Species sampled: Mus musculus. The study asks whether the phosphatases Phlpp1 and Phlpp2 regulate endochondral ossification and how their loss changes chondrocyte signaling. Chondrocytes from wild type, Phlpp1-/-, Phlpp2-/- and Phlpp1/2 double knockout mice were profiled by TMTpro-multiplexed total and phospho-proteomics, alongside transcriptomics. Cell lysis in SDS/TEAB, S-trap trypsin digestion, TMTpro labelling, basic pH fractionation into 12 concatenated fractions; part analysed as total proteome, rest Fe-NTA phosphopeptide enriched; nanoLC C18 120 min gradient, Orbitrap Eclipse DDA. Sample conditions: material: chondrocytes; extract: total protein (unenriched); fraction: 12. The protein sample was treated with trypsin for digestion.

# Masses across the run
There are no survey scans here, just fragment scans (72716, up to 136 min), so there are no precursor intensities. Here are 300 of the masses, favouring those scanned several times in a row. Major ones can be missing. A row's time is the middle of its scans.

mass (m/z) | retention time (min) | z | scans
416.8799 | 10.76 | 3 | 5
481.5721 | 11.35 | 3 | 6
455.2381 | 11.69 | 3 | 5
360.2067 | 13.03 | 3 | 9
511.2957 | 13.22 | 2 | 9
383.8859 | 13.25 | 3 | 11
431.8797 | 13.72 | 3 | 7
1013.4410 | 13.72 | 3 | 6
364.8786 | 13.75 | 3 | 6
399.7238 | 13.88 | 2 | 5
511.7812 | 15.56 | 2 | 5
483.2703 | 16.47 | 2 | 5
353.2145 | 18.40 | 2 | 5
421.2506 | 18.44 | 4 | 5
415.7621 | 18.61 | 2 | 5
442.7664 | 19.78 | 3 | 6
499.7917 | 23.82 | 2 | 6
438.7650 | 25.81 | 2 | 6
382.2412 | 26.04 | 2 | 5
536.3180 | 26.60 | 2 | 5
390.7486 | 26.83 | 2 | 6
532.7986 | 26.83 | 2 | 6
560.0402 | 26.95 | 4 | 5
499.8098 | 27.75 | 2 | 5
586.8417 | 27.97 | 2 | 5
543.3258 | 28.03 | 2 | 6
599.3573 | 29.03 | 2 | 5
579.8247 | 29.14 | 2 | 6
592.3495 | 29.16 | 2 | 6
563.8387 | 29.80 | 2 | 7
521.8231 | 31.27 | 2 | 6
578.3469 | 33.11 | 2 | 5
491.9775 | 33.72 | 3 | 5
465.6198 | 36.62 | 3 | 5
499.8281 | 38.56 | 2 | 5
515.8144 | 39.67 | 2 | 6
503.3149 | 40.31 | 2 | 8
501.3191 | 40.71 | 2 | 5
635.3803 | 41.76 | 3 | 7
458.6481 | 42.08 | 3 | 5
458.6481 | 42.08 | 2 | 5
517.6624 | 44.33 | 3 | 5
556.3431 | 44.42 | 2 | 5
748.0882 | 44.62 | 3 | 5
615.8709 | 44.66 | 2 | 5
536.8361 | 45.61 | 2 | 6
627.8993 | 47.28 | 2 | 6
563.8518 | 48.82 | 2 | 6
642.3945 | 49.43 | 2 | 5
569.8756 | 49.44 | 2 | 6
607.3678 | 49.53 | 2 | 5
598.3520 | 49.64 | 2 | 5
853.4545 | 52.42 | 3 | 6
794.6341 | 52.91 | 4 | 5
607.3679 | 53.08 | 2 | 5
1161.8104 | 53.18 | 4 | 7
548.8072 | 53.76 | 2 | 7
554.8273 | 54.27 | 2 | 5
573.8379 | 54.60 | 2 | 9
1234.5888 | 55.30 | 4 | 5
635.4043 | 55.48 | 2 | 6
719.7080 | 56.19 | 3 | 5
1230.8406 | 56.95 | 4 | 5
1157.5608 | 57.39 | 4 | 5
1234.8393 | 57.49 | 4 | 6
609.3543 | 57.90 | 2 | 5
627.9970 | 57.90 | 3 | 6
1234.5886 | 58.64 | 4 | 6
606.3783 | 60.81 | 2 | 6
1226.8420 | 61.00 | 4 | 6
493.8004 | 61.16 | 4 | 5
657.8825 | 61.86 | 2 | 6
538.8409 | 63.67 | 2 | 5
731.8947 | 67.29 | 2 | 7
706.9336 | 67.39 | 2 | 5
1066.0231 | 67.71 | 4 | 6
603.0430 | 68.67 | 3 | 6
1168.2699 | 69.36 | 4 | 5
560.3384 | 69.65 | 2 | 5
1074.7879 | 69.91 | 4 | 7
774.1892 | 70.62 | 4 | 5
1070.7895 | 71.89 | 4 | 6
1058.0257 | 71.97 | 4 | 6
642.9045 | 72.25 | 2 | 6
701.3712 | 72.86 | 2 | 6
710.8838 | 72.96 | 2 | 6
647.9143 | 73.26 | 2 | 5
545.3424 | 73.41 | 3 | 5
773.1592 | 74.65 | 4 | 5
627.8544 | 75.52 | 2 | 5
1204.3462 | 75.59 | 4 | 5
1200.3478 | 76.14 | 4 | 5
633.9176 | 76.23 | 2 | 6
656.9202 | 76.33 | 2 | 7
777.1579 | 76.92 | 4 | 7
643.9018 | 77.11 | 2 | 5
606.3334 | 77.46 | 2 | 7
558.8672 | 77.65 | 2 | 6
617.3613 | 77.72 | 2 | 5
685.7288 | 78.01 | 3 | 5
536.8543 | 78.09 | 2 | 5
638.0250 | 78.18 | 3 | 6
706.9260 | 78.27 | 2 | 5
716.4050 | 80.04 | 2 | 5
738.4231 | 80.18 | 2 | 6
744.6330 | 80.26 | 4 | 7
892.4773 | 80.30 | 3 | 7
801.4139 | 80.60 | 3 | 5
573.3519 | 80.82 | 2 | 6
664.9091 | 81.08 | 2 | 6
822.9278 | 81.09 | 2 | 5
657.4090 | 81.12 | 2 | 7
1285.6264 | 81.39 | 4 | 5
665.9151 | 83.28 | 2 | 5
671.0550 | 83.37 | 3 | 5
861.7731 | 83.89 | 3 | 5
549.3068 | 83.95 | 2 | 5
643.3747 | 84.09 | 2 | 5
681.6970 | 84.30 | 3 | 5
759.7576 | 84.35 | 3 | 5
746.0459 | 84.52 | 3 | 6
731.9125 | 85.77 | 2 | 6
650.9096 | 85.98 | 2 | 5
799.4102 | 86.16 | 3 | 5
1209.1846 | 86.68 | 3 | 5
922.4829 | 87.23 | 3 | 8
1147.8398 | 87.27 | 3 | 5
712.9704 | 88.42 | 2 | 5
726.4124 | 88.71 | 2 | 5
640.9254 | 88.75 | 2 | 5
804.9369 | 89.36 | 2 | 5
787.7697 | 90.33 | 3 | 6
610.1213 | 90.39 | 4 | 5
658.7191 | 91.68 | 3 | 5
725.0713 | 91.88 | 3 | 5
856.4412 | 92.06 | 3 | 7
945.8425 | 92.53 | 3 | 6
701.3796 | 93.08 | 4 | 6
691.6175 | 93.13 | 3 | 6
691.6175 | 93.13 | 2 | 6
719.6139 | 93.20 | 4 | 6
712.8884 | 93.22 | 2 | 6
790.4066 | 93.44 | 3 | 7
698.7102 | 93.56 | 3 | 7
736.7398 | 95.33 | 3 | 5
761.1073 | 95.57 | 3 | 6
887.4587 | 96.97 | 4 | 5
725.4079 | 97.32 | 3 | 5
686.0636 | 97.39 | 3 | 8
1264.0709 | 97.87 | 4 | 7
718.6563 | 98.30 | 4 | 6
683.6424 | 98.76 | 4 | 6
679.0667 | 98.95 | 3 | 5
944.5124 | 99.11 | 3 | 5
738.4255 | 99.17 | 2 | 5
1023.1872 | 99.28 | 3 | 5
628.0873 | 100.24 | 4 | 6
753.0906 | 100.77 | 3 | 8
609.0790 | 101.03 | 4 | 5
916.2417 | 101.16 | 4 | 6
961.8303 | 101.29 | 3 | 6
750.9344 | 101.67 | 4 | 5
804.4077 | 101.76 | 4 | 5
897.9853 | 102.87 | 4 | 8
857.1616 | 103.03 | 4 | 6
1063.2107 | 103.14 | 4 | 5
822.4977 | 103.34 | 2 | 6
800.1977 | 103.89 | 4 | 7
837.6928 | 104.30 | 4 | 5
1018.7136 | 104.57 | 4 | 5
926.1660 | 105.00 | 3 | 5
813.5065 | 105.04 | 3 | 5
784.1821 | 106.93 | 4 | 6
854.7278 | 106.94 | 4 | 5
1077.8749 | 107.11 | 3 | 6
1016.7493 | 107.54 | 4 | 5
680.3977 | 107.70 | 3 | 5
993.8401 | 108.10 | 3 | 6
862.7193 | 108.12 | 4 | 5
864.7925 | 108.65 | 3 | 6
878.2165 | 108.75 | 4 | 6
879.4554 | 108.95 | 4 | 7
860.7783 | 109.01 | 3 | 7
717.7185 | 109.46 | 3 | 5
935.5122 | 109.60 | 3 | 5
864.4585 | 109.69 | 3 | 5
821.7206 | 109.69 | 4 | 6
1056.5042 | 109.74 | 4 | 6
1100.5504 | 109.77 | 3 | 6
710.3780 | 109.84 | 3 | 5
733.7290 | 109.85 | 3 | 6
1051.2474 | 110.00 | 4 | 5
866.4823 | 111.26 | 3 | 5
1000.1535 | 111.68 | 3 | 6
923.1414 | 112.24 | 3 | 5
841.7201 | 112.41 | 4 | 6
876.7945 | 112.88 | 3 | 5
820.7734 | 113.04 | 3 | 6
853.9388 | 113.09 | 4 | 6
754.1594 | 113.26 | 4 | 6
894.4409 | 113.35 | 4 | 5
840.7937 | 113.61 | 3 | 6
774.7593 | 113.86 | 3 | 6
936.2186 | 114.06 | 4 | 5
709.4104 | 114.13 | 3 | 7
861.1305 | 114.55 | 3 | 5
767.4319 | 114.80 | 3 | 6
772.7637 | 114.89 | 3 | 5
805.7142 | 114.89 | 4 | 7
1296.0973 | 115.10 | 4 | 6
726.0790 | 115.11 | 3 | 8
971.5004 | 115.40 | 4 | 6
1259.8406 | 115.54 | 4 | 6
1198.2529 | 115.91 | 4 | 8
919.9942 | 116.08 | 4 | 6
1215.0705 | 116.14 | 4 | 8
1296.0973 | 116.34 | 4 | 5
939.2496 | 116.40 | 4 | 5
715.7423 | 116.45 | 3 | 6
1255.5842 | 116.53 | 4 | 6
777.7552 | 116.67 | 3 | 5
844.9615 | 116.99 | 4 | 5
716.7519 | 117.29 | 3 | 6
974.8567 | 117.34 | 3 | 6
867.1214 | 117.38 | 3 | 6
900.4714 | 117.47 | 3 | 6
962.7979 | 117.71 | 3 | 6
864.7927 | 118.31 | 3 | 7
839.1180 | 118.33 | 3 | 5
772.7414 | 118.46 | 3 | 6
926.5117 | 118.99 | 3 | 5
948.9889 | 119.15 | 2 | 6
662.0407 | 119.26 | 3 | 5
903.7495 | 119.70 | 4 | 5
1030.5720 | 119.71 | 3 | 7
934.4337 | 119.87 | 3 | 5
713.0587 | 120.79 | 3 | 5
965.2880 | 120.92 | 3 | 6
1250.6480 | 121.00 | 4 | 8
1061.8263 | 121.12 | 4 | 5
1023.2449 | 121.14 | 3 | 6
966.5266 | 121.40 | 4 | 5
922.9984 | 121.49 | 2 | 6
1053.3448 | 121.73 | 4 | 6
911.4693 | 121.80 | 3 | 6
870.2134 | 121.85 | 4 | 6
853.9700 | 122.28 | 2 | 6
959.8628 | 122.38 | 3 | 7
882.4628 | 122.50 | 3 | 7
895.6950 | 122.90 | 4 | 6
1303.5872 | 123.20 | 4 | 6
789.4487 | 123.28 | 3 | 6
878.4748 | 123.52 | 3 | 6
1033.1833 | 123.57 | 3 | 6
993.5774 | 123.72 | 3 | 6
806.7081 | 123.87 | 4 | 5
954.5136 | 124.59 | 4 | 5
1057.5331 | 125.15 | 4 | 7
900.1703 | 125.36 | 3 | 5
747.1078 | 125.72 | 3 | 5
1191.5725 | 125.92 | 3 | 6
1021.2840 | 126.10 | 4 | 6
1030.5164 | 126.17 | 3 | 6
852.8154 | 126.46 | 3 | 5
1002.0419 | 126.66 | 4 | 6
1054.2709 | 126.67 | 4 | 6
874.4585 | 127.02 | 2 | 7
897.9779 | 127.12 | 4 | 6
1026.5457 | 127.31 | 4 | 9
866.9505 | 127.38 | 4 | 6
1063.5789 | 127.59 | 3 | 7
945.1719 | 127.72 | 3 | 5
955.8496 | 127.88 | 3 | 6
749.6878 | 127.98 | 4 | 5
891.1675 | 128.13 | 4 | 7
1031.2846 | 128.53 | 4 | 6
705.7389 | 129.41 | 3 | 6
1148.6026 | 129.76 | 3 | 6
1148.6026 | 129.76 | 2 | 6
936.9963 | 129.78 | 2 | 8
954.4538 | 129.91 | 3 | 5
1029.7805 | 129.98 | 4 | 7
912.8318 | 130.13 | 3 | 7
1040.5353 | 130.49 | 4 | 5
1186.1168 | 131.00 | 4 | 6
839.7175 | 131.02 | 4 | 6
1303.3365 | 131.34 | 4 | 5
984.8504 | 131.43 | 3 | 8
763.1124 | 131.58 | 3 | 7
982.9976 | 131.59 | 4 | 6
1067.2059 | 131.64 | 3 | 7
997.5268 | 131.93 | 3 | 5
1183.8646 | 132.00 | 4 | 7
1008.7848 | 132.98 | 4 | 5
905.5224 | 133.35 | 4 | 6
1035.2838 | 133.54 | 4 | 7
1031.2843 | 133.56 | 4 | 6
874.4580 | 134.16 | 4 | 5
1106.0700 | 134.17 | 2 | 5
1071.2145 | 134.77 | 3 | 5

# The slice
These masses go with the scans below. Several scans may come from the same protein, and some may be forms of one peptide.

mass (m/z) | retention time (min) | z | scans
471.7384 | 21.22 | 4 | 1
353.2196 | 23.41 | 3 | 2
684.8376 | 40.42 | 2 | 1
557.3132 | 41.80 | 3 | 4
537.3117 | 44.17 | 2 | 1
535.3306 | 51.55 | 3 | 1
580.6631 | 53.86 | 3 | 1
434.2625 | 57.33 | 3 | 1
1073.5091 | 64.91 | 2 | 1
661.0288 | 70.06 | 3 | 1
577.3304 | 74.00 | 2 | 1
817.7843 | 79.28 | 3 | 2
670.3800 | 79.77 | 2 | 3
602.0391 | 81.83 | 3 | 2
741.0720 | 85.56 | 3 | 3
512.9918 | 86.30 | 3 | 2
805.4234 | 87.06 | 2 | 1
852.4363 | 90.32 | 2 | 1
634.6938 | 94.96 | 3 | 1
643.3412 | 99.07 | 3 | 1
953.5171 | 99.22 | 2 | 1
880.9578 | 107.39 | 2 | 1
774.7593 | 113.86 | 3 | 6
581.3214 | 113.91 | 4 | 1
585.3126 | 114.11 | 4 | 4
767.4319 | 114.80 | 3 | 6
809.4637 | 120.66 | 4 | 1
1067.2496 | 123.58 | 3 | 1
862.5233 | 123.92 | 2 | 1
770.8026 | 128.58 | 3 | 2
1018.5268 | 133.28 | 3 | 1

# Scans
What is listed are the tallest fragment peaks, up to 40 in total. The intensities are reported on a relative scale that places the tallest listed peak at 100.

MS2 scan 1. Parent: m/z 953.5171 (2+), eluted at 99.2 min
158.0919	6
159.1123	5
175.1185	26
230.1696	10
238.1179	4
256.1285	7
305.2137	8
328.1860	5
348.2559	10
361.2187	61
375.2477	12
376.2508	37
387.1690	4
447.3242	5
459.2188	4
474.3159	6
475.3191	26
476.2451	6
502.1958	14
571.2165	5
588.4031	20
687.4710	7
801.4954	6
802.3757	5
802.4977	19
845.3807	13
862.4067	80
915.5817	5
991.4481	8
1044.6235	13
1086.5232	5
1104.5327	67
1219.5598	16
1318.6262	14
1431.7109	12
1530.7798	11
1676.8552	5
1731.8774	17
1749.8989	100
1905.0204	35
Call: (+304.21)-AVLVDLEPGTMDSVR (firm, 99%)
Protein: Tubulin beta-4B chain (Tubb4b, P68372) (or a close relative)
Peak labels:
- 158.09: y1-NH3+
- 175.12: y1+
- 238.12: int PGT-H2O
- 256.13: int PGT
- 305.21: tag ion
- 328.19: int LVD
- 348.26: a1+
- 361.22: y3+
- 376.25: b1+
- 387.17: int PGTM
- 447.32: a2+
- 459.22: y4-NH3+
- 475.32: b2+
- 476.25: y4+
- 502.20: int PGTMD
- 588.40: b3+
- 687.47: b4+
- 802.50: b5+
- 845.38: y8-NH3+
- 862.41: y8+
- 915.58: b6+
- 991.45: y9+
- 1044.62: b7+
- 1086.52: y10-H2O+
- 1104.53: y10+
- 1219.56: y11+
- 1318.63: y12+
- 1431.71: y13+
- 1530.78: y14+

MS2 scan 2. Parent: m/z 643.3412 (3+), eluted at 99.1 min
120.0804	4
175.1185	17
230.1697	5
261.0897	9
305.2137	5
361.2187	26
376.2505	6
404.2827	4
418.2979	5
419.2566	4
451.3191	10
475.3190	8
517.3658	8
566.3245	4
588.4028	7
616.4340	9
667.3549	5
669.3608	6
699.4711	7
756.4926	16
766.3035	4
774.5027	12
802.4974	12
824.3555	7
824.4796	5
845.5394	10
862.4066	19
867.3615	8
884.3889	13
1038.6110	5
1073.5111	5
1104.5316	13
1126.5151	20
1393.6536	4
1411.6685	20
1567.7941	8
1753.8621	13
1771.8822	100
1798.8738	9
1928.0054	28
Compared with scan 1, this peptide measures about 21.98 Da heavier. The peaks in common include that scan's b1+, b2+, b3+, y1+, y3+, y8+ and y10+. Shifted by that mass: that scan's b5+ to 824.48.
Call: (+304.21)-AVLVDLEPGTMDSVR, carrying a sodium ion in place of a proton (+21.982 Da) at an undetermined site (good, 90%)
Protein: Tubulin beta-4B chain (Tubb4b, P68372) (or a close relative)
Peak labels:
- 175.12: y1+
- 305.21: tag ion
- 361.22: y3+
- 376.25: b1+
- 475.32: b2+
- 588.40: b3+
- 824.48: b5+
- 862.41: y8+
- 1104.53: y10+
- 1567.79: b12+
- 1928.01: p+

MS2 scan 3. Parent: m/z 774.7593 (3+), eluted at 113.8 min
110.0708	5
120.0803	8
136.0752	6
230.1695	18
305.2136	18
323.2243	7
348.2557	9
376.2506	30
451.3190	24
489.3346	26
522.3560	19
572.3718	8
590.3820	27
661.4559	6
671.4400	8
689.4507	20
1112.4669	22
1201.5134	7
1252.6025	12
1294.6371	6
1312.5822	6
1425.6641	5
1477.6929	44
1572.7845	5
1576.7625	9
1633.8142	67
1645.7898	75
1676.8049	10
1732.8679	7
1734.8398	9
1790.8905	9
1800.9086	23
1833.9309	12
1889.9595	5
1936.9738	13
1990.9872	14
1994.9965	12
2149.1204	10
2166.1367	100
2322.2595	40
Call: (+304.21)-ALTVPELTQQMFDAK(+304.21) + a sodium ion in place of a proton (+21.982 Da) (site open) (good, 90%)
Protein: Tubulin beta-4B chain (Tubb4b, P68372) (or a close relative)
Peak labels:
- 120.08: immonium F
- 305.21: tag ion
- 348.26: a1+
- 376.25: b1+
- 451.32: y1+
- 489.33: b2+
- 522.36: y2+
- 572.37: b3-H2O+
- 590.38: b3+
- 661.46: a4+
- 671.44: b4-H2O+
- 689.45: b4+
- 1294.64: y8+
- 1633.81: y11+
- 1800.91: b13+
- 1833.93: y13+
- 2322.26: p+

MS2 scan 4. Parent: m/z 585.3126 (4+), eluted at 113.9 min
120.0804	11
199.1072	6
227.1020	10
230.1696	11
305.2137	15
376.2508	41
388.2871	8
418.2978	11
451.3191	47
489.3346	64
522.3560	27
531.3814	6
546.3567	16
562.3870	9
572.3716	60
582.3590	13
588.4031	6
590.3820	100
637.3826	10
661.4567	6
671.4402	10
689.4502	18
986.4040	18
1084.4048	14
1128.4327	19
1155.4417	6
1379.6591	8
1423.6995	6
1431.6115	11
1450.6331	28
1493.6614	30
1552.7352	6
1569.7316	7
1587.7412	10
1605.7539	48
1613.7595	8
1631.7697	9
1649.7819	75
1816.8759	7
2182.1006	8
Against scan 3, this peptide measures about 15.97 Da heavier. Shared peaks include scan 3's b1+, b2+, b3+, b4+, y1+ and y2+. Moved by the same mass: scan 3's b13+ to 1816.88, y11+ to 1649.78.
Call: (+304.21)-ALTVPELTQQMFDAK(+304.21) with a calcium ion in place of two protons (+37.947 Da); the site is not settled (good, 90%)
Protein: Tubulin beta-4B chain (Tubb4b, P68372) (or a close relative)
Peak labels:
- 120.08: immonium F
- 305.21: tag ion
- 376.25: b1+
- 451.32: y1+
- 489.33: b2+
- 522.36: y2+
- 562.39: a3+
- 572.37: b3-H2O+
- 590.38: b3+
- 637.38: y3+
- 661.46: a4+
- 671.44: b4-H2O+
- 689.45: b4+
- 1552.74: y10+
- 1631.77: y11-H2O+
- 1649.78: y11+
- 1816.88: b13+

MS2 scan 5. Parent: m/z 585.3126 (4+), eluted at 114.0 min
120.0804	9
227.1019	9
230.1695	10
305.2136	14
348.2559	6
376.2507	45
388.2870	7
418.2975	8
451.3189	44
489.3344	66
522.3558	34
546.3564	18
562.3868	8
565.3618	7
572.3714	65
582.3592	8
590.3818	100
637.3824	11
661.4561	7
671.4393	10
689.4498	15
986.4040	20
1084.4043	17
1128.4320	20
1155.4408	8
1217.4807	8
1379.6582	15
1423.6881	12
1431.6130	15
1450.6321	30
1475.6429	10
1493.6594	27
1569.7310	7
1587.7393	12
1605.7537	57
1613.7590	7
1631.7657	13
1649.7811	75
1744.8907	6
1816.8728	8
Same precursor as scan 4 and at about the same time. The peaks in common include scan 4's b2+, b3+, b4+, b13+, y1+, y2+, y3+ and y11+.
Call: (+304.21)-ALTVPELTQQMFDAK(+304.21) and a calcium ion in place of two protons (+37.947 Da), position not fixed by the fragments (good, 90%)
Protein: Tubulin beta-4B chain (Tubb4b, P68372) (or a close relative)
Peak labels:
- 120.08: immonium F
- 305.21: tag ion
- 348.26: a1+
- 376.25: b1+
- 451.32: y1+
- 489.33: b2+
- 522.36: y2+
- 562.39: a3+
- 572.37: b3-H2O+
- 590.38: b3+
- 637.38: y3+
- 661.46: a4+
- 671.44: b4-H2O+
- 689.45: b4+
- 1631.77: y11-H2O+
- 1649.78: y11+
- 1816.87: b13+

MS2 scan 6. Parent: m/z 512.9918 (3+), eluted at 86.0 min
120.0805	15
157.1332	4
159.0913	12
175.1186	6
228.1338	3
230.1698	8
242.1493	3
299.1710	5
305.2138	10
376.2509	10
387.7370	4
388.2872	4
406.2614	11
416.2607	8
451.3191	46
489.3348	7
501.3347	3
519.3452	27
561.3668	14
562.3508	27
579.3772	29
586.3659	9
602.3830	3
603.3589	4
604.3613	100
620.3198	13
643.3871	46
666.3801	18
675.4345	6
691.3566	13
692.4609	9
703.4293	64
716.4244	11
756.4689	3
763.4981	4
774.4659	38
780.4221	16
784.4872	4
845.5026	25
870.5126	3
Call: (+304.21)-ALDVAALQK(+304.21) (firm, 99%)
Protein: Transmembrane protein 214 (Tmem214, Q8BM55)
Peak labels:
- 242.15: int LQ
- 305.21: tag ion
- 376.25: b1+
- 451.32: y1+
- 489.33: b2+
- 561.37: y2-H2O+
- 562.35: y2-NH3+
- 579.38: y2+
- 604.36: b3+
- 675.43: y3-NH3+
- 692.46: y3+
- 703.43: b4+
- 763.50: y4+
- 774.47: b5+
- 845.50: b6+

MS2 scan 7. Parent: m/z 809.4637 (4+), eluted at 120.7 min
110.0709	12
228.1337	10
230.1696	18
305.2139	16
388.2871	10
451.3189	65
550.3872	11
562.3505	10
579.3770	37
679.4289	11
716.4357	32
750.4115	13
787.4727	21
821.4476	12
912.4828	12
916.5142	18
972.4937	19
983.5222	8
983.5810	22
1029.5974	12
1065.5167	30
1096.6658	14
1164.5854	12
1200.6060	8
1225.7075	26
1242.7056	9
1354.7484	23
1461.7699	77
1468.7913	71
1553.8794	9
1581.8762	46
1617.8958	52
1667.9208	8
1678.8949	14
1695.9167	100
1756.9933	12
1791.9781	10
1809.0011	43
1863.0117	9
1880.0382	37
Call: (+304.21)-MK(+304.21)DLEENLNIAINVIEAHQK(+304.21) (firm, 99%)
Protein: Ataxin-10 (Atxn10, P28658)
Peak labels:
- 110.07: immonium H
- 228.13: int NL
- 305.21: tag ion
- 451.32: y1+
- 562.35: y2-NH3+
- 579.38: y2+
- 716.44: y3+
- 787.47: y4+
- 916.51: y5+
- 983.58: b3+
- 1029.60: y6+
- 1096.67: b4+
- 1225.71: b5+
- 1242.71: y8+
- 1354.75: b6+
- 1468.79: b7+
- 1553.88: a8+
- 1581.88: b8+
- 1667.92: a9+
- 1678.89: b9-NH3+
- 1695.92: b9+
- 1791.98: b10-NH3+
- 1809.00: b10+
- 1863.01: b11-NH3+
- 1880.04: b11+
Probably mixed in: (+304.21)-MSINAEDVVVGDLVEVK(+304.21), 3+, precursor 809.12. Ions: y2+ 550.39, y3+ 679.43, b4+ 750.41, b5+ 821.45, b7+ 1065.52, b8+ 1164.59

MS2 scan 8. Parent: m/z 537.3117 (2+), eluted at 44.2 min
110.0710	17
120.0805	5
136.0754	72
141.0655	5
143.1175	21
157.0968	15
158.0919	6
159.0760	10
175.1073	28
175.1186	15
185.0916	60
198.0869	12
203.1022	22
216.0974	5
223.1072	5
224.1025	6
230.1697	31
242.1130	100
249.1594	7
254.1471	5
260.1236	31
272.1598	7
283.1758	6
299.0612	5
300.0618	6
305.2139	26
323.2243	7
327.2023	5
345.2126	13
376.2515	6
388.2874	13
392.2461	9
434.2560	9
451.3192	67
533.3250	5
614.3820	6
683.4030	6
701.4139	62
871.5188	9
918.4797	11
Call: TTGLYSK(+304.21) (fair, 80%)
Protein: Carboxypeptidase D (Cpd, O89001), if the peptide is right
Peak labels:
- 136.08: immonium Y
- 141.07: int TG-H2O
- 159.08: int TG
- 175.11: a2+
- 185.09: b2-H2O+
- 203.10: b2+
- 242.11: b3-H2O+
- 254.15: int TGL-H2O
- 260.12: b3+
- 272.16: int TGL
- 305.21: tag ion
- 451.32: y1+
- 683.40: y3-H2O+
- 701.41: y3+
- 871.52: y5+

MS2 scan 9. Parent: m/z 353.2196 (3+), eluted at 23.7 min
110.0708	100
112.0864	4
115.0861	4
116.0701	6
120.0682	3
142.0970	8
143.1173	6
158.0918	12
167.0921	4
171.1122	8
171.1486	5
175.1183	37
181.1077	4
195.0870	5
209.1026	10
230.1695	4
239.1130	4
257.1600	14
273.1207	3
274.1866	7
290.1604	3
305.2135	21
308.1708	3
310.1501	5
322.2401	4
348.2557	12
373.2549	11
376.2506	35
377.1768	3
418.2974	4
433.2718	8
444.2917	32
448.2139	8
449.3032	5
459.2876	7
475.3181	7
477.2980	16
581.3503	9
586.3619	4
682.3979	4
Call: (+304.21)-ATHAVVR (firm, 99%)
Protein: N(G),N(G)-dimethylarginine dimethylaminohydrolase 1 (Ddah1, Q9CWS0)
Peak labels:
- 110.07: immonium H
- 112.09: immonium R-NH3
- 143.12: int AV-CO
- 158.09: y1-NH3+
- 171.11: int AV
- 175.12: y1+
- 181.11: int HA-CO
- 209.10: int HA
- 239.11: int TH
- 257.16: y2-NH3+
- 274.19: y2+
- 305.21: tag ion
- 308.17: int HAV
- 310.15: int THA
- 348.26: a1+
- 373.25: y3+
- 376.25: b1+
- 444.29: y4+
- 449.30: a2+
- 459.29: b2-H2O+
- 477.30: b2+
- 581.35: y5+
- 586.36: a3+
- 682.40: y6+

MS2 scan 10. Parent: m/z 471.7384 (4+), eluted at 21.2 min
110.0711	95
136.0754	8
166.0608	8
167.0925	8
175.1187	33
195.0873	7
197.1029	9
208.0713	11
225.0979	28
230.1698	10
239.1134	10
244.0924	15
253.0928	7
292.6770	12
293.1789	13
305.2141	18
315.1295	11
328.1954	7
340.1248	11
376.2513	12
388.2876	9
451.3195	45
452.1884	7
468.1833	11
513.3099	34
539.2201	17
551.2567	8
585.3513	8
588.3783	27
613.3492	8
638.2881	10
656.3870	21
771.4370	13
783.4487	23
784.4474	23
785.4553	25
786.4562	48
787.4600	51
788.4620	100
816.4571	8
Call: SHDQAVHTYQEHK(+304.21) (firm, 99%)
Protein: Leukotriene A-4 hydrolase (Lta4h, P24527)
Peak labels:
- 110.07: immonium H
- 136.08: immonium Y
- 197.10: a2+
- 225.10: b2+
- 305.21: tag ion
- 315.13: int DQA
- 340.12: b3+
- 451.32: y1+
- 452.19: int HDQA
- 468.18: b4+
- 539.22: b5+
- 588.38: y2+
- 638.29: b6+

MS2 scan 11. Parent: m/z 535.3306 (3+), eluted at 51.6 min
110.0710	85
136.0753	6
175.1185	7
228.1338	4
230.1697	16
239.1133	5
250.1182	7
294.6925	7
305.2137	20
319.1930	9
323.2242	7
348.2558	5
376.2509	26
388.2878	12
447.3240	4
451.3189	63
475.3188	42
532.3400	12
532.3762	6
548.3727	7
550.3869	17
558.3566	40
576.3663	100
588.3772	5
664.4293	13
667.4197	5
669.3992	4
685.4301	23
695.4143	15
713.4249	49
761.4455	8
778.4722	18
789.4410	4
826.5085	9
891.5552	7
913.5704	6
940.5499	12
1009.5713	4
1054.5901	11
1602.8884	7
Call: (+304.21)-AVTHLNNVK(+304.21) (firm, 99%)
Protein: Heterogeneous nuclear ribonucleoprotein L-like (Hnrnpll, Q921F4)
Peak labels:
- 110.07: immonium H
- 228.13: int LN
- 239.11: int TH
- 305.21: tag ion
- 348.26: a1+
- 376.25: b1+
- 447.32: a2+
- 451.32: y1+
- 475.32: b2+
- 532.38: y2-H2O+
- 548.37: a3+
- 550.39: y2+
- 558.36: b3-H2O+
- 576.37: b3+
- 664.43: y3+
- 685.43: a4+
- 695.41: b4-H2O+
- 713.42: b4+
- 761.45: y4-NH3+
- 778.47: y4+
- 826.51: b5+
- 891.56: y5+
- 940.55: b6+
- 1054.59: b7+

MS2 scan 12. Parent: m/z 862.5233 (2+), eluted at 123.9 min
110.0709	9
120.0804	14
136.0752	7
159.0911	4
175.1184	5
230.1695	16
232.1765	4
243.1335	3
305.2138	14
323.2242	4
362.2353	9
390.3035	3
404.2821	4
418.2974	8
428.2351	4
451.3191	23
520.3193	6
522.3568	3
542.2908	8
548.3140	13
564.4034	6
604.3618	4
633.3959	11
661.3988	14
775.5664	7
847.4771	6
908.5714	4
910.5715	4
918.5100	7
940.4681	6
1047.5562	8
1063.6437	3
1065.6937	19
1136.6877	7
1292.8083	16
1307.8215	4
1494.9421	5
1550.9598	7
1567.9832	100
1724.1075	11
Call: (+304.21)-GWLWAEILK(+304.21) (firm, 99%)
Protein: THO complex subunit 6 homolog (Thoc6, Q5U4D9)
Peak labels:
- 159.09: immonium W
- 305.21: tag ion
- 362.24: b1+
- 451.32: y1+
- 520.32: a2+
- 548.31: b2+
- 564.40: y2+
- 661.40: b3+
- 847.48: b4+
- 918.51: b5+
- 1047.56: b6+
- 1063.64: y6+

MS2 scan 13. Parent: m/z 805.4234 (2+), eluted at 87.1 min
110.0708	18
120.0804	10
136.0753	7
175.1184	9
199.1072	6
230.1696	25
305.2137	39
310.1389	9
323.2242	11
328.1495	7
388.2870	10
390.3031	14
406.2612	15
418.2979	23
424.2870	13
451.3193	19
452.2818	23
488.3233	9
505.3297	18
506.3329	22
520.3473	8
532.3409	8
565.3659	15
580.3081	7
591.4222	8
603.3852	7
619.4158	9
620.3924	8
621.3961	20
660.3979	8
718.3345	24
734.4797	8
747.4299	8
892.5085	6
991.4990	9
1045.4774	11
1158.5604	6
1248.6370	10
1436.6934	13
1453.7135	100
Call: (+304.21)-FLPTELREDEG (tentative, 60%)
Protein: Talin 2 (Tln2, A0A1L1SQ51), if the peptide is right
Peak labels:
- 120.08: immonium F
- 305.21: tag ion
- 424.29: a1+
- 452.28: b1+
- 565.37: b2+
- 718.33: y6+
- 892.51: b5+
- 1045.48: y9+
- 1158.56: y10+

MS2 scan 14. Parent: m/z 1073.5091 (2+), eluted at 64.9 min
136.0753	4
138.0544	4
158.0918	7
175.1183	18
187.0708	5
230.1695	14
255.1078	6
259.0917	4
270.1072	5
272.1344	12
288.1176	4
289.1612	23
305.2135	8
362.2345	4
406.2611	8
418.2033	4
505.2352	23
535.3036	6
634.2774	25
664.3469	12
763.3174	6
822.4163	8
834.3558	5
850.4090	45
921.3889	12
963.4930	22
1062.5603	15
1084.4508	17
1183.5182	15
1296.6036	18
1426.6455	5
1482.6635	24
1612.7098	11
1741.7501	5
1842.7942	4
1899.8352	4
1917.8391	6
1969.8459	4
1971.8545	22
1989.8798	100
Call: (+304.21)-TEEGEIVYSAEESENR (firm, 99%)
Protein: Heterogeneous nuclear ribonucleoprotein L-like (Hnrnpll, Q921F4)
Peak labels:
- 136.08: immonium Y
- 158.09: y1-NH3+
- 175.12: y1+
- 187.07: int EG
- 259.09: int EE
- 270.11: int SAE-H2O
- 272.13: y2-NH3+
- 288.12: int SAE
- 289.16: y2+
- 305.21: tag ion
- 406.26: b1+
- 418.20: y3+
- 505.24: y4+
- 535.30: b2+
- 634.28: y5+
- 664.35: b3+
- 763.32: y6+
- 822.42: a5+
- 834.36: y7+
- 850.41: b5+
- 921.39: y8+
- 963.49: b6+
- 1062.56: b7+
- 1084.45: y9+
- 1183.52: y10+
- 1296.60: y11+
- 1482.66: y13+

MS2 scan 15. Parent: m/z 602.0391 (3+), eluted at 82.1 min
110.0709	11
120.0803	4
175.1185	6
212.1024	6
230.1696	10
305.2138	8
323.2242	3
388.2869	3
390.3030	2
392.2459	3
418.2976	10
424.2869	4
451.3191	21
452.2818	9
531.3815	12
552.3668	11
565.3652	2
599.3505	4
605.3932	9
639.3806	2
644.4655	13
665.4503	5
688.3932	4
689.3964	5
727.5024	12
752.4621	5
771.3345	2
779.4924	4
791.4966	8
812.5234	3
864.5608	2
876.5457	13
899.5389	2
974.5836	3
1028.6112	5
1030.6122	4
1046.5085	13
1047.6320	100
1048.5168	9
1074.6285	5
Call: (+304.21)-LLLM(+15.99)HPNLTK(+304.21) (firm, 99%)
Protein: Transmembrane protein 214 (Tmem214, Q8BM55)
Peak labels:
- 110.07: immonium H
- 305.21: tag ion
- 390.30: a1+
- 418.30: b1+
- 451.32: y1+
- 531.38: b2+
- 552.37: y2+
- 644.47: b3+
- 665.45: y3+
- 727.50: b4-CH4SO+
- 779.49: y4+
- 791.50: b4+
- 864.56: b5-CH4SO+
- 876.55: y5+

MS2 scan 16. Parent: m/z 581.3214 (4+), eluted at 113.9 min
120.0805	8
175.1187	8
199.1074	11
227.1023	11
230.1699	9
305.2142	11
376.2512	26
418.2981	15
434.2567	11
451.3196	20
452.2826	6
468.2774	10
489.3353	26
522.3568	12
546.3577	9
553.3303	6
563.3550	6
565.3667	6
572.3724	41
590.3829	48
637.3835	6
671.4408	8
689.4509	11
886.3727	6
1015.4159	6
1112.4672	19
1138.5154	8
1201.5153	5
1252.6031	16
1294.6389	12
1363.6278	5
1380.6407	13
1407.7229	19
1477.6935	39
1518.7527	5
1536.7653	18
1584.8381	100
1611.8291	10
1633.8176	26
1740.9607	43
The same neutral mass as scan 3, at another charge and at about the same time. Shared peaks include that scan's b1+, b2+, b3+, b4+, y1+, y2+, y8+ and y11+.
Call: (+304.21)-ALTVPELTQQMFDAK(+304.21) and a sodium ion in place of a proton (+21.982 Da), position not fixed by the fragments (good, 90%)
Protein: Tubulin beta-4B chain (Tubb4b, P68372) (or a close relative)
Peak labels:
- 120.08: immonium F
- 199.11: int PE-CO
- 227.10: int PE
- 305.21: tag ion
- 376.25: b1+
- 451.32: y1+
- 489.34: b2+
- 522.36: y2+
- 572.37: b3-H2O+
- 590.38: b3+
- 671.44: b4-H2O+
- 689.45: b4+
- 1294.64: y8+
- 1407.72: y9+
- 1518.75: y10-H2O+
- 1536.77: y10+
- 1633.82: y11+

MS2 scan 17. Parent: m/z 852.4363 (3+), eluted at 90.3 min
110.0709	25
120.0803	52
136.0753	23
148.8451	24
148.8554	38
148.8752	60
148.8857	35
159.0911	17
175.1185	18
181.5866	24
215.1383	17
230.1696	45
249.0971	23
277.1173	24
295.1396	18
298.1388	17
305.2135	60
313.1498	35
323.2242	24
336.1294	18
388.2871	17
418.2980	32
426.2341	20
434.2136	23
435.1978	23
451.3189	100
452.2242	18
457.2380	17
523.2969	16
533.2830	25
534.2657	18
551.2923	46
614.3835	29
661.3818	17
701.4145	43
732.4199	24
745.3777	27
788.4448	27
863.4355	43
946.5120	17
Call: QHSVVPSQIFELEDGTSSYK(+304.21) (good, 90%)
Protein: Heterogeneous nuclear ribonucleoprotein L-like (Hnrnpll, Q921F4)
Peak labels:
- 110.07: immonium H
- 120.08: immonium F
- 136.08: immonium Y
- 249.10: b2-NH3+
- 277.12: int FE
- 295.14: int PSQ-H2O
- 305.21: tag ion
- 313.15: int PSQ
- 336.13: b3-NH3+
- 426.23: int PSQI
- 434.21: b4-H2O+
- 435.20: b4-NH3+
- 451.32: y1+
- 452.22: b4+
- 523.30: a5+
- 533.28: b5-H2O+
- 534.27: b5-NH3+
- 551.29: b5+
- 614.38: y2+
- 701.41: y3+
- 788.44: y4+
- 863.44: b8+
- 946.51: y6+

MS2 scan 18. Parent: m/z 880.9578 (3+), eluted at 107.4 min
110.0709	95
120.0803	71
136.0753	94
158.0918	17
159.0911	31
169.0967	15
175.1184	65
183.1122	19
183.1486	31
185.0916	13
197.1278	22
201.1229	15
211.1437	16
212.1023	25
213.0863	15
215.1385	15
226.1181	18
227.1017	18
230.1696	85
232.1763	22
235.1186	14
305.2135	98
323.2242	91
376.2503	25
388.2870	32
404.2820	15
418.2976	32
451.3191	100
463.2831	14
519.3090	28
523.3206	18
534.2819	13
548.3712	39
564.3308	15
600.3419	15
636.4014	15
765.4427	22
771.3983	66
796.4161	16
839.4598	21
Call: none found

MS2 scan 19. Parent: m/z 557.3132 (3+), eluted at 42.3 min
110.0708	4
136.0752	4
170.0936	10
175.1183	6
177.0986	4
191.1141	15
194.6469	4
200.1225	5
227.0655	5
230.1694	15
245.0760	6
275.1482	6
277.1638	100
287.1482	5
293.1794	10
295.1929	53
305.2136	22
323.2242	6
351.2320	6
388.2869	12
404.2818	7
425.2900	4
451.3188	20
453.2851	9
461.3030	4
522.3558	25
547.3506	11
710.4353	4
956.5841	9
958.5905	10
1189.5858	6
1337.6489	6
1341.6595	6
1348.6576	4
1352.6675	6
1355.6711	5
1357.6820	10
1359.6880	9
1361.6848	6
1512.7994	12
Call: NK(+304.21)EDEDIAK(+304.21) (fair, 65%)
Protein: Signal transducing adapter molecule 2 (Stam2, O88811), if the peptide is right
Peak labels:
- 305.21: tag ion
- 451.32: y1+
- 522.36: y2+
- 547.35: b2+

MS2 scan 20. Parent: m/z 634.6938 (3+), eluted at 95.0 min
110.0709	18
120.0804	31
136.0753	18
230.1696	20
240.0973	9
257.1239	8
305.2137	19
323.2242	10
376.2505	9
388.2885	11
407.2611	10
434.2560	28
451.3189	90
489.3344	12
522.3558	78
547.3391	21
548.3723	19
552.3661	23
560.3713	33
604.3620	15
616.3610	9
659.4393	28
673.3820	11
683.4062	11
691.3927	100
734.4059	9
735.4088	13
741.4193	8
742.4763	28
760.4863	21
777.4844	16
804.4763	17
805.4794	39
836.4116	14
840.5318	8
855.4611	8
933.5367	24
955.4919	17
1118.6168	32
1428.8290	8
Call: (+304.21)-AIAVTAQEMMTK(+304.21) (firm, 99%)
Protein: Talin 2 (Tln2, A0A1L1SQ51)
Peak labels:
- 305.21: tag ion
- 376.25: b1+
- 451.32: y1+
- 489.33: b2+
- 552.37: y2+
- 560.37: b3+
- 659.44: b4+
- 683.41: y3+
- 742.48: b5-H2O+
- 760.49: b5+

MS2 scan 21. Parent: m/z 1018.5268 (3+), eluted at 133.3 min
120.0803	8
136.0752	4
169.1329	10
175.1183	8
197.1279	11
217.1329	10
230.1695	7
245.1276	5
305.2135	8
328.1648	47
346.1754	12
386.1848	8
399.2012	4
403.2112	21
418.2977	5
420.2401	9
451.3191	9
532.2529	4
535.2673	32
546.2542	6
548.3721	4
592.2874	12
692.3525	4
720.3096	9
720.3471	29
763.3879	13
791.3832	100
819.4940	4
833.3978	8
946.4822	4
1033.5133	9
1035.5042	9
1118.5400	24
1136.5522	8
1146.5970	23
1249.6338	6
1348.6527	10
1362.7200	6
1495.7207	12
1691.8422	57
Call: (+304.21)-DN(+0.98)GQAPFTIIPVFSDLSILGMEPMR (firm, 99%)
Protein: NPC intracellular cholesterol transporter 1 (Npc1, O35604)
Peak labels:
- 120.08: immonium F
- 169.13: int PV-CO
- 175.12: y1+
- 197.13: int PV
- 217.13: int PF-CO
- 245.13: int PF
- 305.21: tag ion
- 328.16: int PFT-H2O
- 346.18: int PFT
- 386.18: y3-NH3+
- 403.21: y3+
- 420.24: b1+
- 532.25: y4+
- 535.27: b2+
- 546.25: int PVFSD
- 592.29: b3+
- 692.35: a4+
- 720.31: y6+
- 720.35: b4+
- 763.39: a5+
- 791.38: b5+
- 833.40: y7+
- 946.48: y8+
- 1033.51: y9+
- 1035.50: b7+
- 1118.54: b8-H2O+
- 1136.55: b8+
- 1146.60: y10+
- 1249.63: b9+
- 1348.65: y12+
- 1362.72: b10+
- 1495.72: y13+
- 1691.84: y15+

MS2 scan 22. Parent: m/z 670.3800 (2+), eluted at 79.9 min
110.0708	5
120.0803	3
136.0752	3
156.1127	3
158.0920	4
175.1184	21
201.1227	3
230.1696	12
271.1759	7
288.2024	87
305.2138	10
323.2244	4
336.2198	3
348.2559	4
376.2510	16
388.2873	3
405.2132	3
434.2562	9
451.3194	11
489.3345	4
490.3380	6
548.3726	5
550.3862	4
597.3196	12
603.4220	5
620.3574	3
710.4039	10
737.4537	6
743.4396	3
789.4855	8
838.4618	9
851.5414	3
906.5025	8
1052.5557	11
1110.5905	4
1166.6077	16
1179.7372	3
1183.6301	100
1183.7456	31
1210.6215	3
Call: (+304.21)-EYLQVDLR (firm, 99%)
Protein: Neuropilin-2 (Nrp2, O35375) (or a close relative)
Peak labels:
- 136.08: immonium Y
- 158.09: y1-NH3+
- 175.12: y1+
- 271.18: y2-NH3+
- 288.20: y2+
- 305.21: tag ion
- 405.21: int YLQ
- 434.26: b1+
- 597.32: b2+
- 710.40: b3+
- 743.44: y6+
- 838.46: b4+
- 906.50: y7+
- 1052.56: b6+

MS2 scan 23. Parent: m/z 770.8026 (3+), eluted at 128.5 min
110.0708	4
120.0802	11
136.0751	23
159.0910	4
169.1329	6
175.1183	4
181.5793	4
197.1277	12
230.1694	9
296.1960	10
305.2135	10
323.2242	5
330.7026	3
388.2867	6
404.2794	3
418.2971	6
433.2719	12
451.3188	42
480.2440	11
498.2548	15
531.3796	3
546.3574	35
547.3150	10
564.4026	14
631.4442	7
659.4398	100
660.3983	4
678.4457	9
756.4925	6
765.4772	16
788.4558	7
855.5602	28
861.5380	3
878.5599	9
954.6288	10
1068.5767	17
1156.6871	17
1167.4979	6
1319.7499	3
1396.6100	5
Call: (+304.21)-QLIPVVSDYLLSNLK(+304.21) (firm, 99%)
Protein: Huntingtin (Htt, P42859)
Peak labels:
- 136.08: immonium Y
- 169.13: int PV-CO
- 197.13: int PV
- 296.20: int PVV
- 305.21: tag ion
- 433.27: b1+
- 451.32: y1+
- 498.25: int PVVSD
- 546.36: b2+
- 564.40: y2+
- 631.44: a3+
- 659.44: b3+
- 678.45: y3+
- 756.49: b4+
- 765.48: y4+
- 855.56: b5+
- 861.54: y5-NH3+
- 878.56: y5+
- 954.63: b6+
- 1156.69: b8+
- 1319.75: b9+

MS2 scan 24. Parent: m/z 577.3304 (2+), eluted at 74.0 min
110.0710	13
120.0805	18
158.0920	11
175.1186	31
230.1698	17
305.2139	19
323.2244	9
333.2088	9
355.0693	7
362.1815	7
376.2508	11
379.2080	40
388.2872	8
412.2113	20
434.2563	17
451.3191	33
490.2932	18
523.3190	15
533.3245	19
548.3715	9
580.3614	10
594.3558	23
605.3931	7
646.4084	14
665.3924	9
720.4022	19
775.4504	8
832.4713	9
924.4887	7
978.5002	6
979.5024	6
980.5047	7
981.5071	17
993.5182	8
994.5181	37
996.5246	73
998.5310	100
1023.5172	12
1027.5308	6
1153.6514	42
Call: (+304.21)-EVLEGFR (firm, 99%)
Protein: Transforming acidic coiled-coil-containing protein 2 (Tacc2, Q9JJG0)
Peak labels:
- 120.08: immonium F
- 158.09: y1-NH3+
- 175.12: y1+
- 305.21: tag ion
- 362.18: y3-NH3+
- 379.21: y3+
- 434.26: b1+
- 533.32: b2+
- 646.41: b3+
- 720.40: y6+
- 775.45: b4+
- 832.47: b5+
- 1153.65: p+

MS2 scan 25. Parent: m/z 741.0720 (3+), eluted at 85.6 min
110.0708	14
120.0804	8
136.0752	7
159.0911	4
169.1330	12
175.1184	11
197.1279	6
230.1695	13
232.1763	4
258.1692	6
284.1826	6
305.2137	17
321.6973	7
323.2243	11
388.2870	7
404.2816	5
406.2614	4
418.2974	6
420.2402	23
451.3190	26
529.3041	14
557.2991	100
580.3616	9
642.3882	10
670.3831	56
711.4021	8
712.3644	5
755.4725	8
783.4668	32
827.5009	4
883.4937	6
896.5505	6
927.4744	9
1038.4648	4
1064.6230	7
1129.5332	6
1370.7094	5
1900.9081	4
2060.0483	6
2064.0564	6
Call: (+304.21)-DHLLIPVSN(+0.98)SEMEK(+304.21) (firm, 98%)
Protein: N(G),N(G)-dimethylarginine dimethylaminohydrolase 1 (Ddah1, Q9CWS0)
Peak labels:
- 110.07: immonium H
- 169.13: int PV-CO
- 197.13: int PV
- 305.21: tag ion
- 420.24: b1+
- 451.32: y1+
- 529.30: a2+
- 557.30: b2+
- 580.36: y2+
- 642.39: a3+
- 670.38: b3+
- 711.40: y3+
- 755.47: a4+
- 783.47: b4+
- 896.55: b5+
- 927.47: y5+
- 1129.53: y7+

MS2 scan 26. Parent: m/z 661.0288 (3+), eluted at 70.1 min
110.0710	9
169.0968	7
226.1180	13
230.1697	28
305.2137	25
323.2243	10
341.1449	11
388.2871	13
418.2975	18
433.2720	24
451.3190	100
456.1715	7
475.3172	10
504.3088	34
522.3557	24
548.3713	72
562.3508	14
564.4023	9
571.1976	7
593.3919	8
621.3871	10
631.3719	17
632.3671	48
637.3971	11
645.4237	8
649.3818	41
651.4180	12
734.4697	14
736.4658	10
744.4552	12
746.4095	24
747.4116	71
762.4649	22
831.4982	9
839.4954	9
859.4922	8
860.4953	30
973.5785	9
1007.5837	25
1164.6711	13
Call: (+304.21)-LGSSLPQDDDTPK(+304.21) (firm, 99%)
Protein: Transforming acidic coiled-coil-containing protein 2 (Tacc2, Q9JJG0)
Peak labels:
- 226.12: int PQ
- 305.21: tag ion
- 341.14: int PQD
- 418.30: b1+
- 451.32: y1+
- 456.17: int PQDD
- 475.32: b2+
- 548.37: y2+
- 562.35: b3+
- 571.20: int PQDDD
- 621.39: a4+
- 631.37: b4-H2O+
- 649.38: b4+
- 734.47: a5+
- 744.46: b5-H2O+
- 747.41: y4-NH3+
- 762.46: b5+
Probably mixed in: (+304.21)-GAAQNIIPASTGAAK(+304.21), 3+, precursor 660.06. Ions: b2+ 433.27, b3+ 504.31, y2+ 522.36, y3+ 593.39, b4+ 632.37, b5+ 746.41, b6+ 859.49

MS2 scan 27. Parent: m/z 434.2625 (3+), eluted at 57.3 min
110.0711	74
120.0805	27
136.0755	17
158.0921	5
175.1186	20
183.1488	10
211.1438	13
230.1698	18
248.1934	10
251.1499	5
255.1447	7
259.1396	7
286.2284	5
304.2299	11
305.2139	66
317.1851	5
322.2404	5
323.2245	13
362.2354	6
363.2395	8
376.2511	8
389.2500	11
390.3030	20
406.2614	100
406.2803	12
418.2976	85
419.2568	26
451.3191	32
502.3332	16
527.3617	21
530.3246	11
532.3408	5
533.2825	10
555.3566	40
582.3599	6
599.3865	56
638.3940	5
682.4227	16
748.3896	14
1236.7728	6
Call: (+304.21)-LHM(+15.99)PLLTR (firm, 99%)
Protein: Neuropilin-2 (Nrp2, O35375)
Peak labels:
- 110.07: immonium H
- 158.09: y1-NH3+
- 175.12: y1+
- 183.15: int PL-CO
- 211.14: int PL
- 259.14: y2-NH3+
- 305.21: tag ion
- 389.25: y3+
- 390.30: a1+
- 418.30: b1+
- 502.33: y4+
- 527.36: a2+
- 555.36: b2+
- 582.36: y5-NH3+
- 599.39: y5+
- 638.39: b3-CH4SO+
- 682.42: y6-CH4SO+

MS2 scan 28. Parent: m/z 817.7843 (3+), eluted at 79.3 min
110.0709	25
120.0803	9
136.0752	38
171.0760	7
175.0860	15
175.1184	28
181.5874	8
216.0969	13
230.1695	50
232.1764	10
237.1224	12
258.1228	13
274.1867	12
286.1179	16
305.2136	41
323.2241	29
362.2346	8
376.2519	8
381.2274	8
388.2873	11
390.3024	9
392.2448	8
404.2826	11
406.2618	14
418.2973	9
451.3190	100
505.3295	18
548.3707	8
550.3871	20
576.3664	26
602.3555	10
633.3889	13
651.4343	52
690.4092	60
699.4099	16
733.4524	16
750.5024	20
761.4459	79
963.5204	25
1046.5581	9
Call: (+304.21)-TVAGGAW(+15.99)TYNTTSAVTVK(+304.21) (good, 90%)
Protein: Large ribosomal subunit protein eL43 (Rpl37a, P61514)
Peak labels:
- 136.08: immonium Y
- 216.10: int NT
- 305.21: tag ion
- 406.26: b1+
- 451.32: y1+
- 505.33: b2+
- 548.37: a3+
- 550.39: y2+
- 576.37: b3+
- 633.39: b4+
- 651.43: y3+
- 690.41: b5+
- 733.45: a6+
- 750.50: y4+
- 761.45: b6+
- 963.52: b7+
- 1046.56: b8-H2O+

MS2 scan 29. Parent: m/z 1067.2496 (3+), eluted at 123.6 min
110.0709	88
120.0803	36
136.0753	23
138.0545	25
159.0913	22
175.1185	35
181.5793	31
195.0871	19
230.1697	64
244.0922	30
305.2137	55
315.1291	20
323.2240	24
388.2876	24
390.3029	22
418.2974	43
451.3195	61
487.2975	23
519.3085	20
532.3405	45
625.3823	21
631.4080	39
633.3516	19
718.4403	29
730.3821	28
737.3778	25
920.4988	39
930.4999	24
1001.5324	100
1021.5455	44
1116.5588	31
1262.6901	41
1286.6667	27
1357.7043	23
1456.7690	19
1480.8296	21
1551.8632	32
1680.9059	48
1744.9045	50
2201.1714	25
Call: (+304.21)-LNVSSDTIQHGVEGLTYLLTESSK(+304.21) (good, 90%)
Protein: COMM domain-containing protein 2 (Commd2, Q8BXC6)
Peak labels:
- 110.07: immonium H
- 136.08: immonium Y
- 305.21: tag ion
- 390.30: a1+
- 418.30: b1+
- 451.32: y1+
- 532.34: b2+
- 625.38: y3+
- 631.41: b3+
- 718.44: b4+
- 920.50: b6+
- 1021.55: b7+
- 1262.69: b9+
- 1456.77: b11+

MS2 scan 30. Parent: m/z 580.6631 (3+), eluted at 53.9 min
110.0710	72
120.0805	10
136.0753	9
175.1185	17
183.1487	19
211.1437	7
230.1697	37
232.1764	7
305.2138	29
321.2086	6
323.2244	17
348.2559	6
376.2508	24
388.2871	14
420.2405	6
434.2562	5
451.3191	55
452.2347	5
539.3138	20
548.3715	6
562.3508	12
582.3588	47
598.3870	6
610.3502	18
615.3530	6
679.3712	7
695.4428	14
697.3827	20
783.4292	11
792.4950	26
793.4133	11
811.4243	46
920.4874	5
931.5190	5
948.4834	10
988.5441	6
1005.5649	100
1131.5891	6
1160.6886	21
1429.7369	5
Call: (+304.21)-AYASNHPIMK(+304.21) (firm, 99%)
Protein: Carboxypeptidase D (Cpd, O89001)
Peak labels:
- 110.07: immonium H
- 136.08: immonium Y
- 183.15: int PI-CO
- 211.14: int PI
- 305.21: tag ion
- 348.26: a1+
- 376.25: b1+
- 451.32: y1+
- 539.31: b2+
- 582.36: y2+
- 610.35: b3+
- 679.37: b4-H2O+
- 695.44: y3+
- 697.38: b4+
- 783.43: a5+
- 792.50: y4+
- 793.41: b5-H2O+
- 811.42: b5+
- 920.49: a6+
- 948.48: b6+

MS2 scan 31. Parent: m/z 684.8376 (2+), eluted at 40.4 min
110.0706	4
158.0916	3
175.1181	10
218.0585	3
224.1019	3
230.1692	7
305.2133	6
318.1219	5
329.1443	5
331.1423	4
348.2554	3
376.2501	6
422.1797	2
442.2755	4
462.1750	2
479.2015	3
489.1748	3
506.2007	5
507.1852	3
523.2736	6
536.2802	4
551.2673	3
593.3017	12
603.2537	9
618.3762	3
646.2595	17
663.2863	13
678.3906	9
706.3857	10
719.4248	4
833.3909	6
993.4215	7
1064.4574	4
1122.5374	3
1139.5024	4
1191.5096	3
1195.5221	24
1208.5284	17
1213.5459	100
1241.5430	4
Call: (+304.21)-AC(+57.02)GLPSGSC(+57.02)R (firm, 99%)
Protein: Methionine-R-sulfoxide reductase B3, mitochondrial (Msrb3, Q8BU85)
Peak labels:
- 158.09: y1-NH3+
- 175.12: y1+
- 305.21: tag ion
- 318.12: y2-NH3+
- 329.14: int PSGS
- 331.14: int C(+57.02)GL
- 348.26: a1+
- 376.25: b1+
- 422.18: y3+
- 462.18: y4-NH3+
- 479.20: y4+
- 489.17: int PSGSC(+57.02)
- 536.28: b2+
- 593.30: b3+
- 646.26: y6-NH3+
- 663.29: y6+
- 678.39: a4+
- 706.39: b4+
- 833.39: y8+
- 993.42: y9+

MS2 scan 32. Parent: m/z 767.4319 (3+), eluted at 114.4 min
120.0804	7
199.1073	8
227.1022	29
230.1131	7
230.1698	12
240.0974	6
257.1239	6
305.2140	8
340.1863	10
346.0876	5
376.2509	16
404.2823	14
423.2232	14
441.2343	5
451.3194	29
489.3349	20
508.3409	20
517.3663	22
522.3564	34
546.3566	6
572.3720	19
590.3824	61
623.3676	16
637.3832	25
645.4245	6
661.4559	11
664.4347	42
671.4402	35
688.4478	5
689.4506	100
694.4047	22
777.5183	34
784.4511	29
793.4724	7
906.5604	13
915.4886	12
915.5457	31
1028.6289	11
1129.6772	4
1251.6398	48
Against scan 3, the neutral mass is about 21.98 Da lighter. Shared peaks include scan 3's b1+, b2+, b3+, b4+, y1+ and y2+.
Call: (+304.21)-ALTVPELTQQMFDAK(+304.21) (firm, 99%)
Protein: Tubulin beta-4B chain (Tubb4b, P68372) (or a close relative)
Peak labels:
- 120.08: immonium F
- 199.11: int PE-CO
- 227.10: int PE
- 230.11: int TQ
- 257.12: int QQ
- 305.21: tag ion
- 340.19: int PEL
- 376.25: b1+
- 441.23: int PELT
- 451.32: y1+
- 489.33: b2+
- 522.36: y2+
- 572.37: b3-H2O+
- 590.38: b3+
- 637.38: y3+
- 661.46: a4+
- 671.44: b4-H2O+
- 689.45: b4+
- 784.45: y4+
- 915.49: y5+
- 915.55: b6+
- 1028.63: b7+
- 1129.68: b8+

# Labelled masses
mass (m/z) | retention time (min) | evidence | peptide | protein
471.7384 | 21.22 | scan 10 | SHDQAVHTYQEHK(+304.21) | Lta4h
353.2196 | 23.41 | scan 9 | (+304.21)-ATHAVVR | Ddah1
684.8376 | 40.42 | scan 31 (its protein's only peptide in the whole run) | (+304.21)-AC(+57.02)GLPSGSC(+57.02)R | Msrb3 (rests on one peptide)
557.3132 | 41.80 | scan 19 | NK(+304.21)EDEDIAK(+304.21) (uncertain) | Stam2, if the peptide is right
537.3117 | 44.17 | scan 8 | TTGLYSK(+304.21) (uncertain) | Cpd, if the peptide is right
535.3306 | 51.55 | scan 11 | (+304.21)-AVTHLNNVK(+304.21) | Hnrnpll
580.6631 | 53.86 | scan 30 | (+304.21)-AYASNHPIMK(+304.21) | Cpd
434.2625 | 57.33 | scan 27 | (+304.21)-LHM(+15.99)PLLTR | Nrp2
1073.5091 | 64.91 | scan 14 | (+304.21)-TEEGEIVYSAEESENR | Hnrnpll
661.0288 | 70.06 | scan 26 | (+304.21)-LGSSLPQDDDTPK(+304.21) | Tacc2
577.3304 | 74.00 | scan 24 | (+304.21)-EVLEGFR | Tacc2
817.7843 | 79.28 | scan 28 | (+304.21)-TVAGGAW(+15.99)TYNTTSAVTVK(+304.21) | Rpl37a
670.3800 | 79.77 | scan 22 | (+304.21)-EYLQVDLR | Nrp2 (or a close relative)
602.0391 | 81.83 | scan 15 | (+304.21)-LLLM(+15.99)HPNLTK(+304.21) | Tmem214
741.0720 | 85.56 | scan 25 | (+304.21)-DHLLIPVSN(+0.98)SEMEK(+304.21) | Ddah1
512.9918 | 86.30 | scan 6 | (+304.21)-ALDVAALQK(+304.21) | Tmem214
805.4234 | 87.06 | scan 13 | (+304.21)-FLPTELREDEG (uncertain) | Tln2, if the peptide is right
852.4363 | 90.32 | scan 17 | QHSVVPSQIFELEDGTSSYK(+304.21) | Hnrnpll
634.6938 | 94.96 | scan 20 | (+304.21)-AIAVTAQEMMTK(+304.21) | Tln2
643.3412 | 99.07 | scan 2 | (+304.21)-AVLVDLEPGTMDSVR with a sodium ion in place of a proton (+21.982 Da) (unlocalised) | Tubb4b (or a close relative)
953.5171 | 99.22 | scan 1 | (+304.21)-AVLVDLEPGTMDSVR | Tubb4b (or a close relative)
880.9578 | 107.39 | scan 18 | no label | -
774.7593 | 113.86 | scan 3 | (+304.21)-ALTVPELTQQMFDAK(+304.21) with a sodium ion in place of a proton (+21.982 Da) (unlocalised) | Tubb4b (or a close relative)
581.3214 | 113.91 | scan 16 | (+304.21)-ALTVPELTQQMFDAK(+304.21) with a sodium ion in place of a proton (+21.982 Da); the site is not settled | Tubb4b (or a close relative)
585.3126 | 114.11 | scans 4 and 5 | (+304.21)-ALTVPELTQQMFDAK(+304.21) with a calcium ion in place of two protons (+37.947 Da) (unlocalised) | Tubb4b (or a close relative)
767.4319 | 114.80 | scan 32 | (+304.21)-ALTVPELTQQMFDAK(+304.21) | Tubb4b (or a close relative)
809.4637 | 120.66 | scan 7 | (+304.21)-MK(+304.21)DLEENLNIAINVIEAHQK(+304.21) | Atxn10
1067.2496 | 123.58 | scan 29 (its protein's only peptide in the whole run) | (+304.21)-LNVSSDTIQHGVEGLTYLLTESSK(+304.21) | Commd2 (rests on one peptide)
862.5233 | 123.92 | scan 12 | (+304.21)-GWLWAEILK(+304.21) | Thoc6
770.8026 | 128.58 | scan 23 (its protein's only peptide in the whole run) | (+304.21)-QLIPVVSDYLLSNLK(+304.21) | Htt (rests on one peptide)
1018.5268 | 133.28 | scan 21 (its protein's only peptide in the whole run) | (+304.21)-DN(+0.98)GQAPFTIIPVFSDLSILGMEPMR | Npc1 (rests on one peptide)

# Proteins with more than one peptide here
- Scans 1, 2, 3, 4, 5, 16 and 32: 2 peptides of Tubulin beta-4B chain (Tubb4b, P68372). These scans cover residues 63-77 and 283-297 of its 445 residues. Each could also come from a close relative.
- Scans 6 and 15: 2 peptides of Transmembrane protein 214 (Tmem214, Q8BM55). These scans cover residues 117-125 and 301-310 of its 687 residues.
- Scans 9 and 25: 2 peptides of N(G),N(G)-dimethylarginine dimethylaminohydrolase 1 (Ddah1, Q9CWS0). These scans cover residues 13-19 and 254-267 of its 285 residues.
- Scans 11, 14 and 17: 3 peptides of Heterogeneous nuclear ribonucleoprotein L-like (Hnrnpll, Q921F4). These scans cover residues 29-44, 437-445 and 458-477 of its 591 residues.
- Scans 22 and 27: 2 peptides of Neuropilin-2 (Nrp2, O35375). These scans cover residues 327-334 and 398-405 of its 931 residues. 1 of the peptides could also come from a close relative.
- Scans 24 and 26: 2 peptides of Transforming acidic coiled-coil-containing protein 2 (Tacc2, Q9JJG0). These scans cover residues 733-745 and 1045-1051 of its 1149 residues.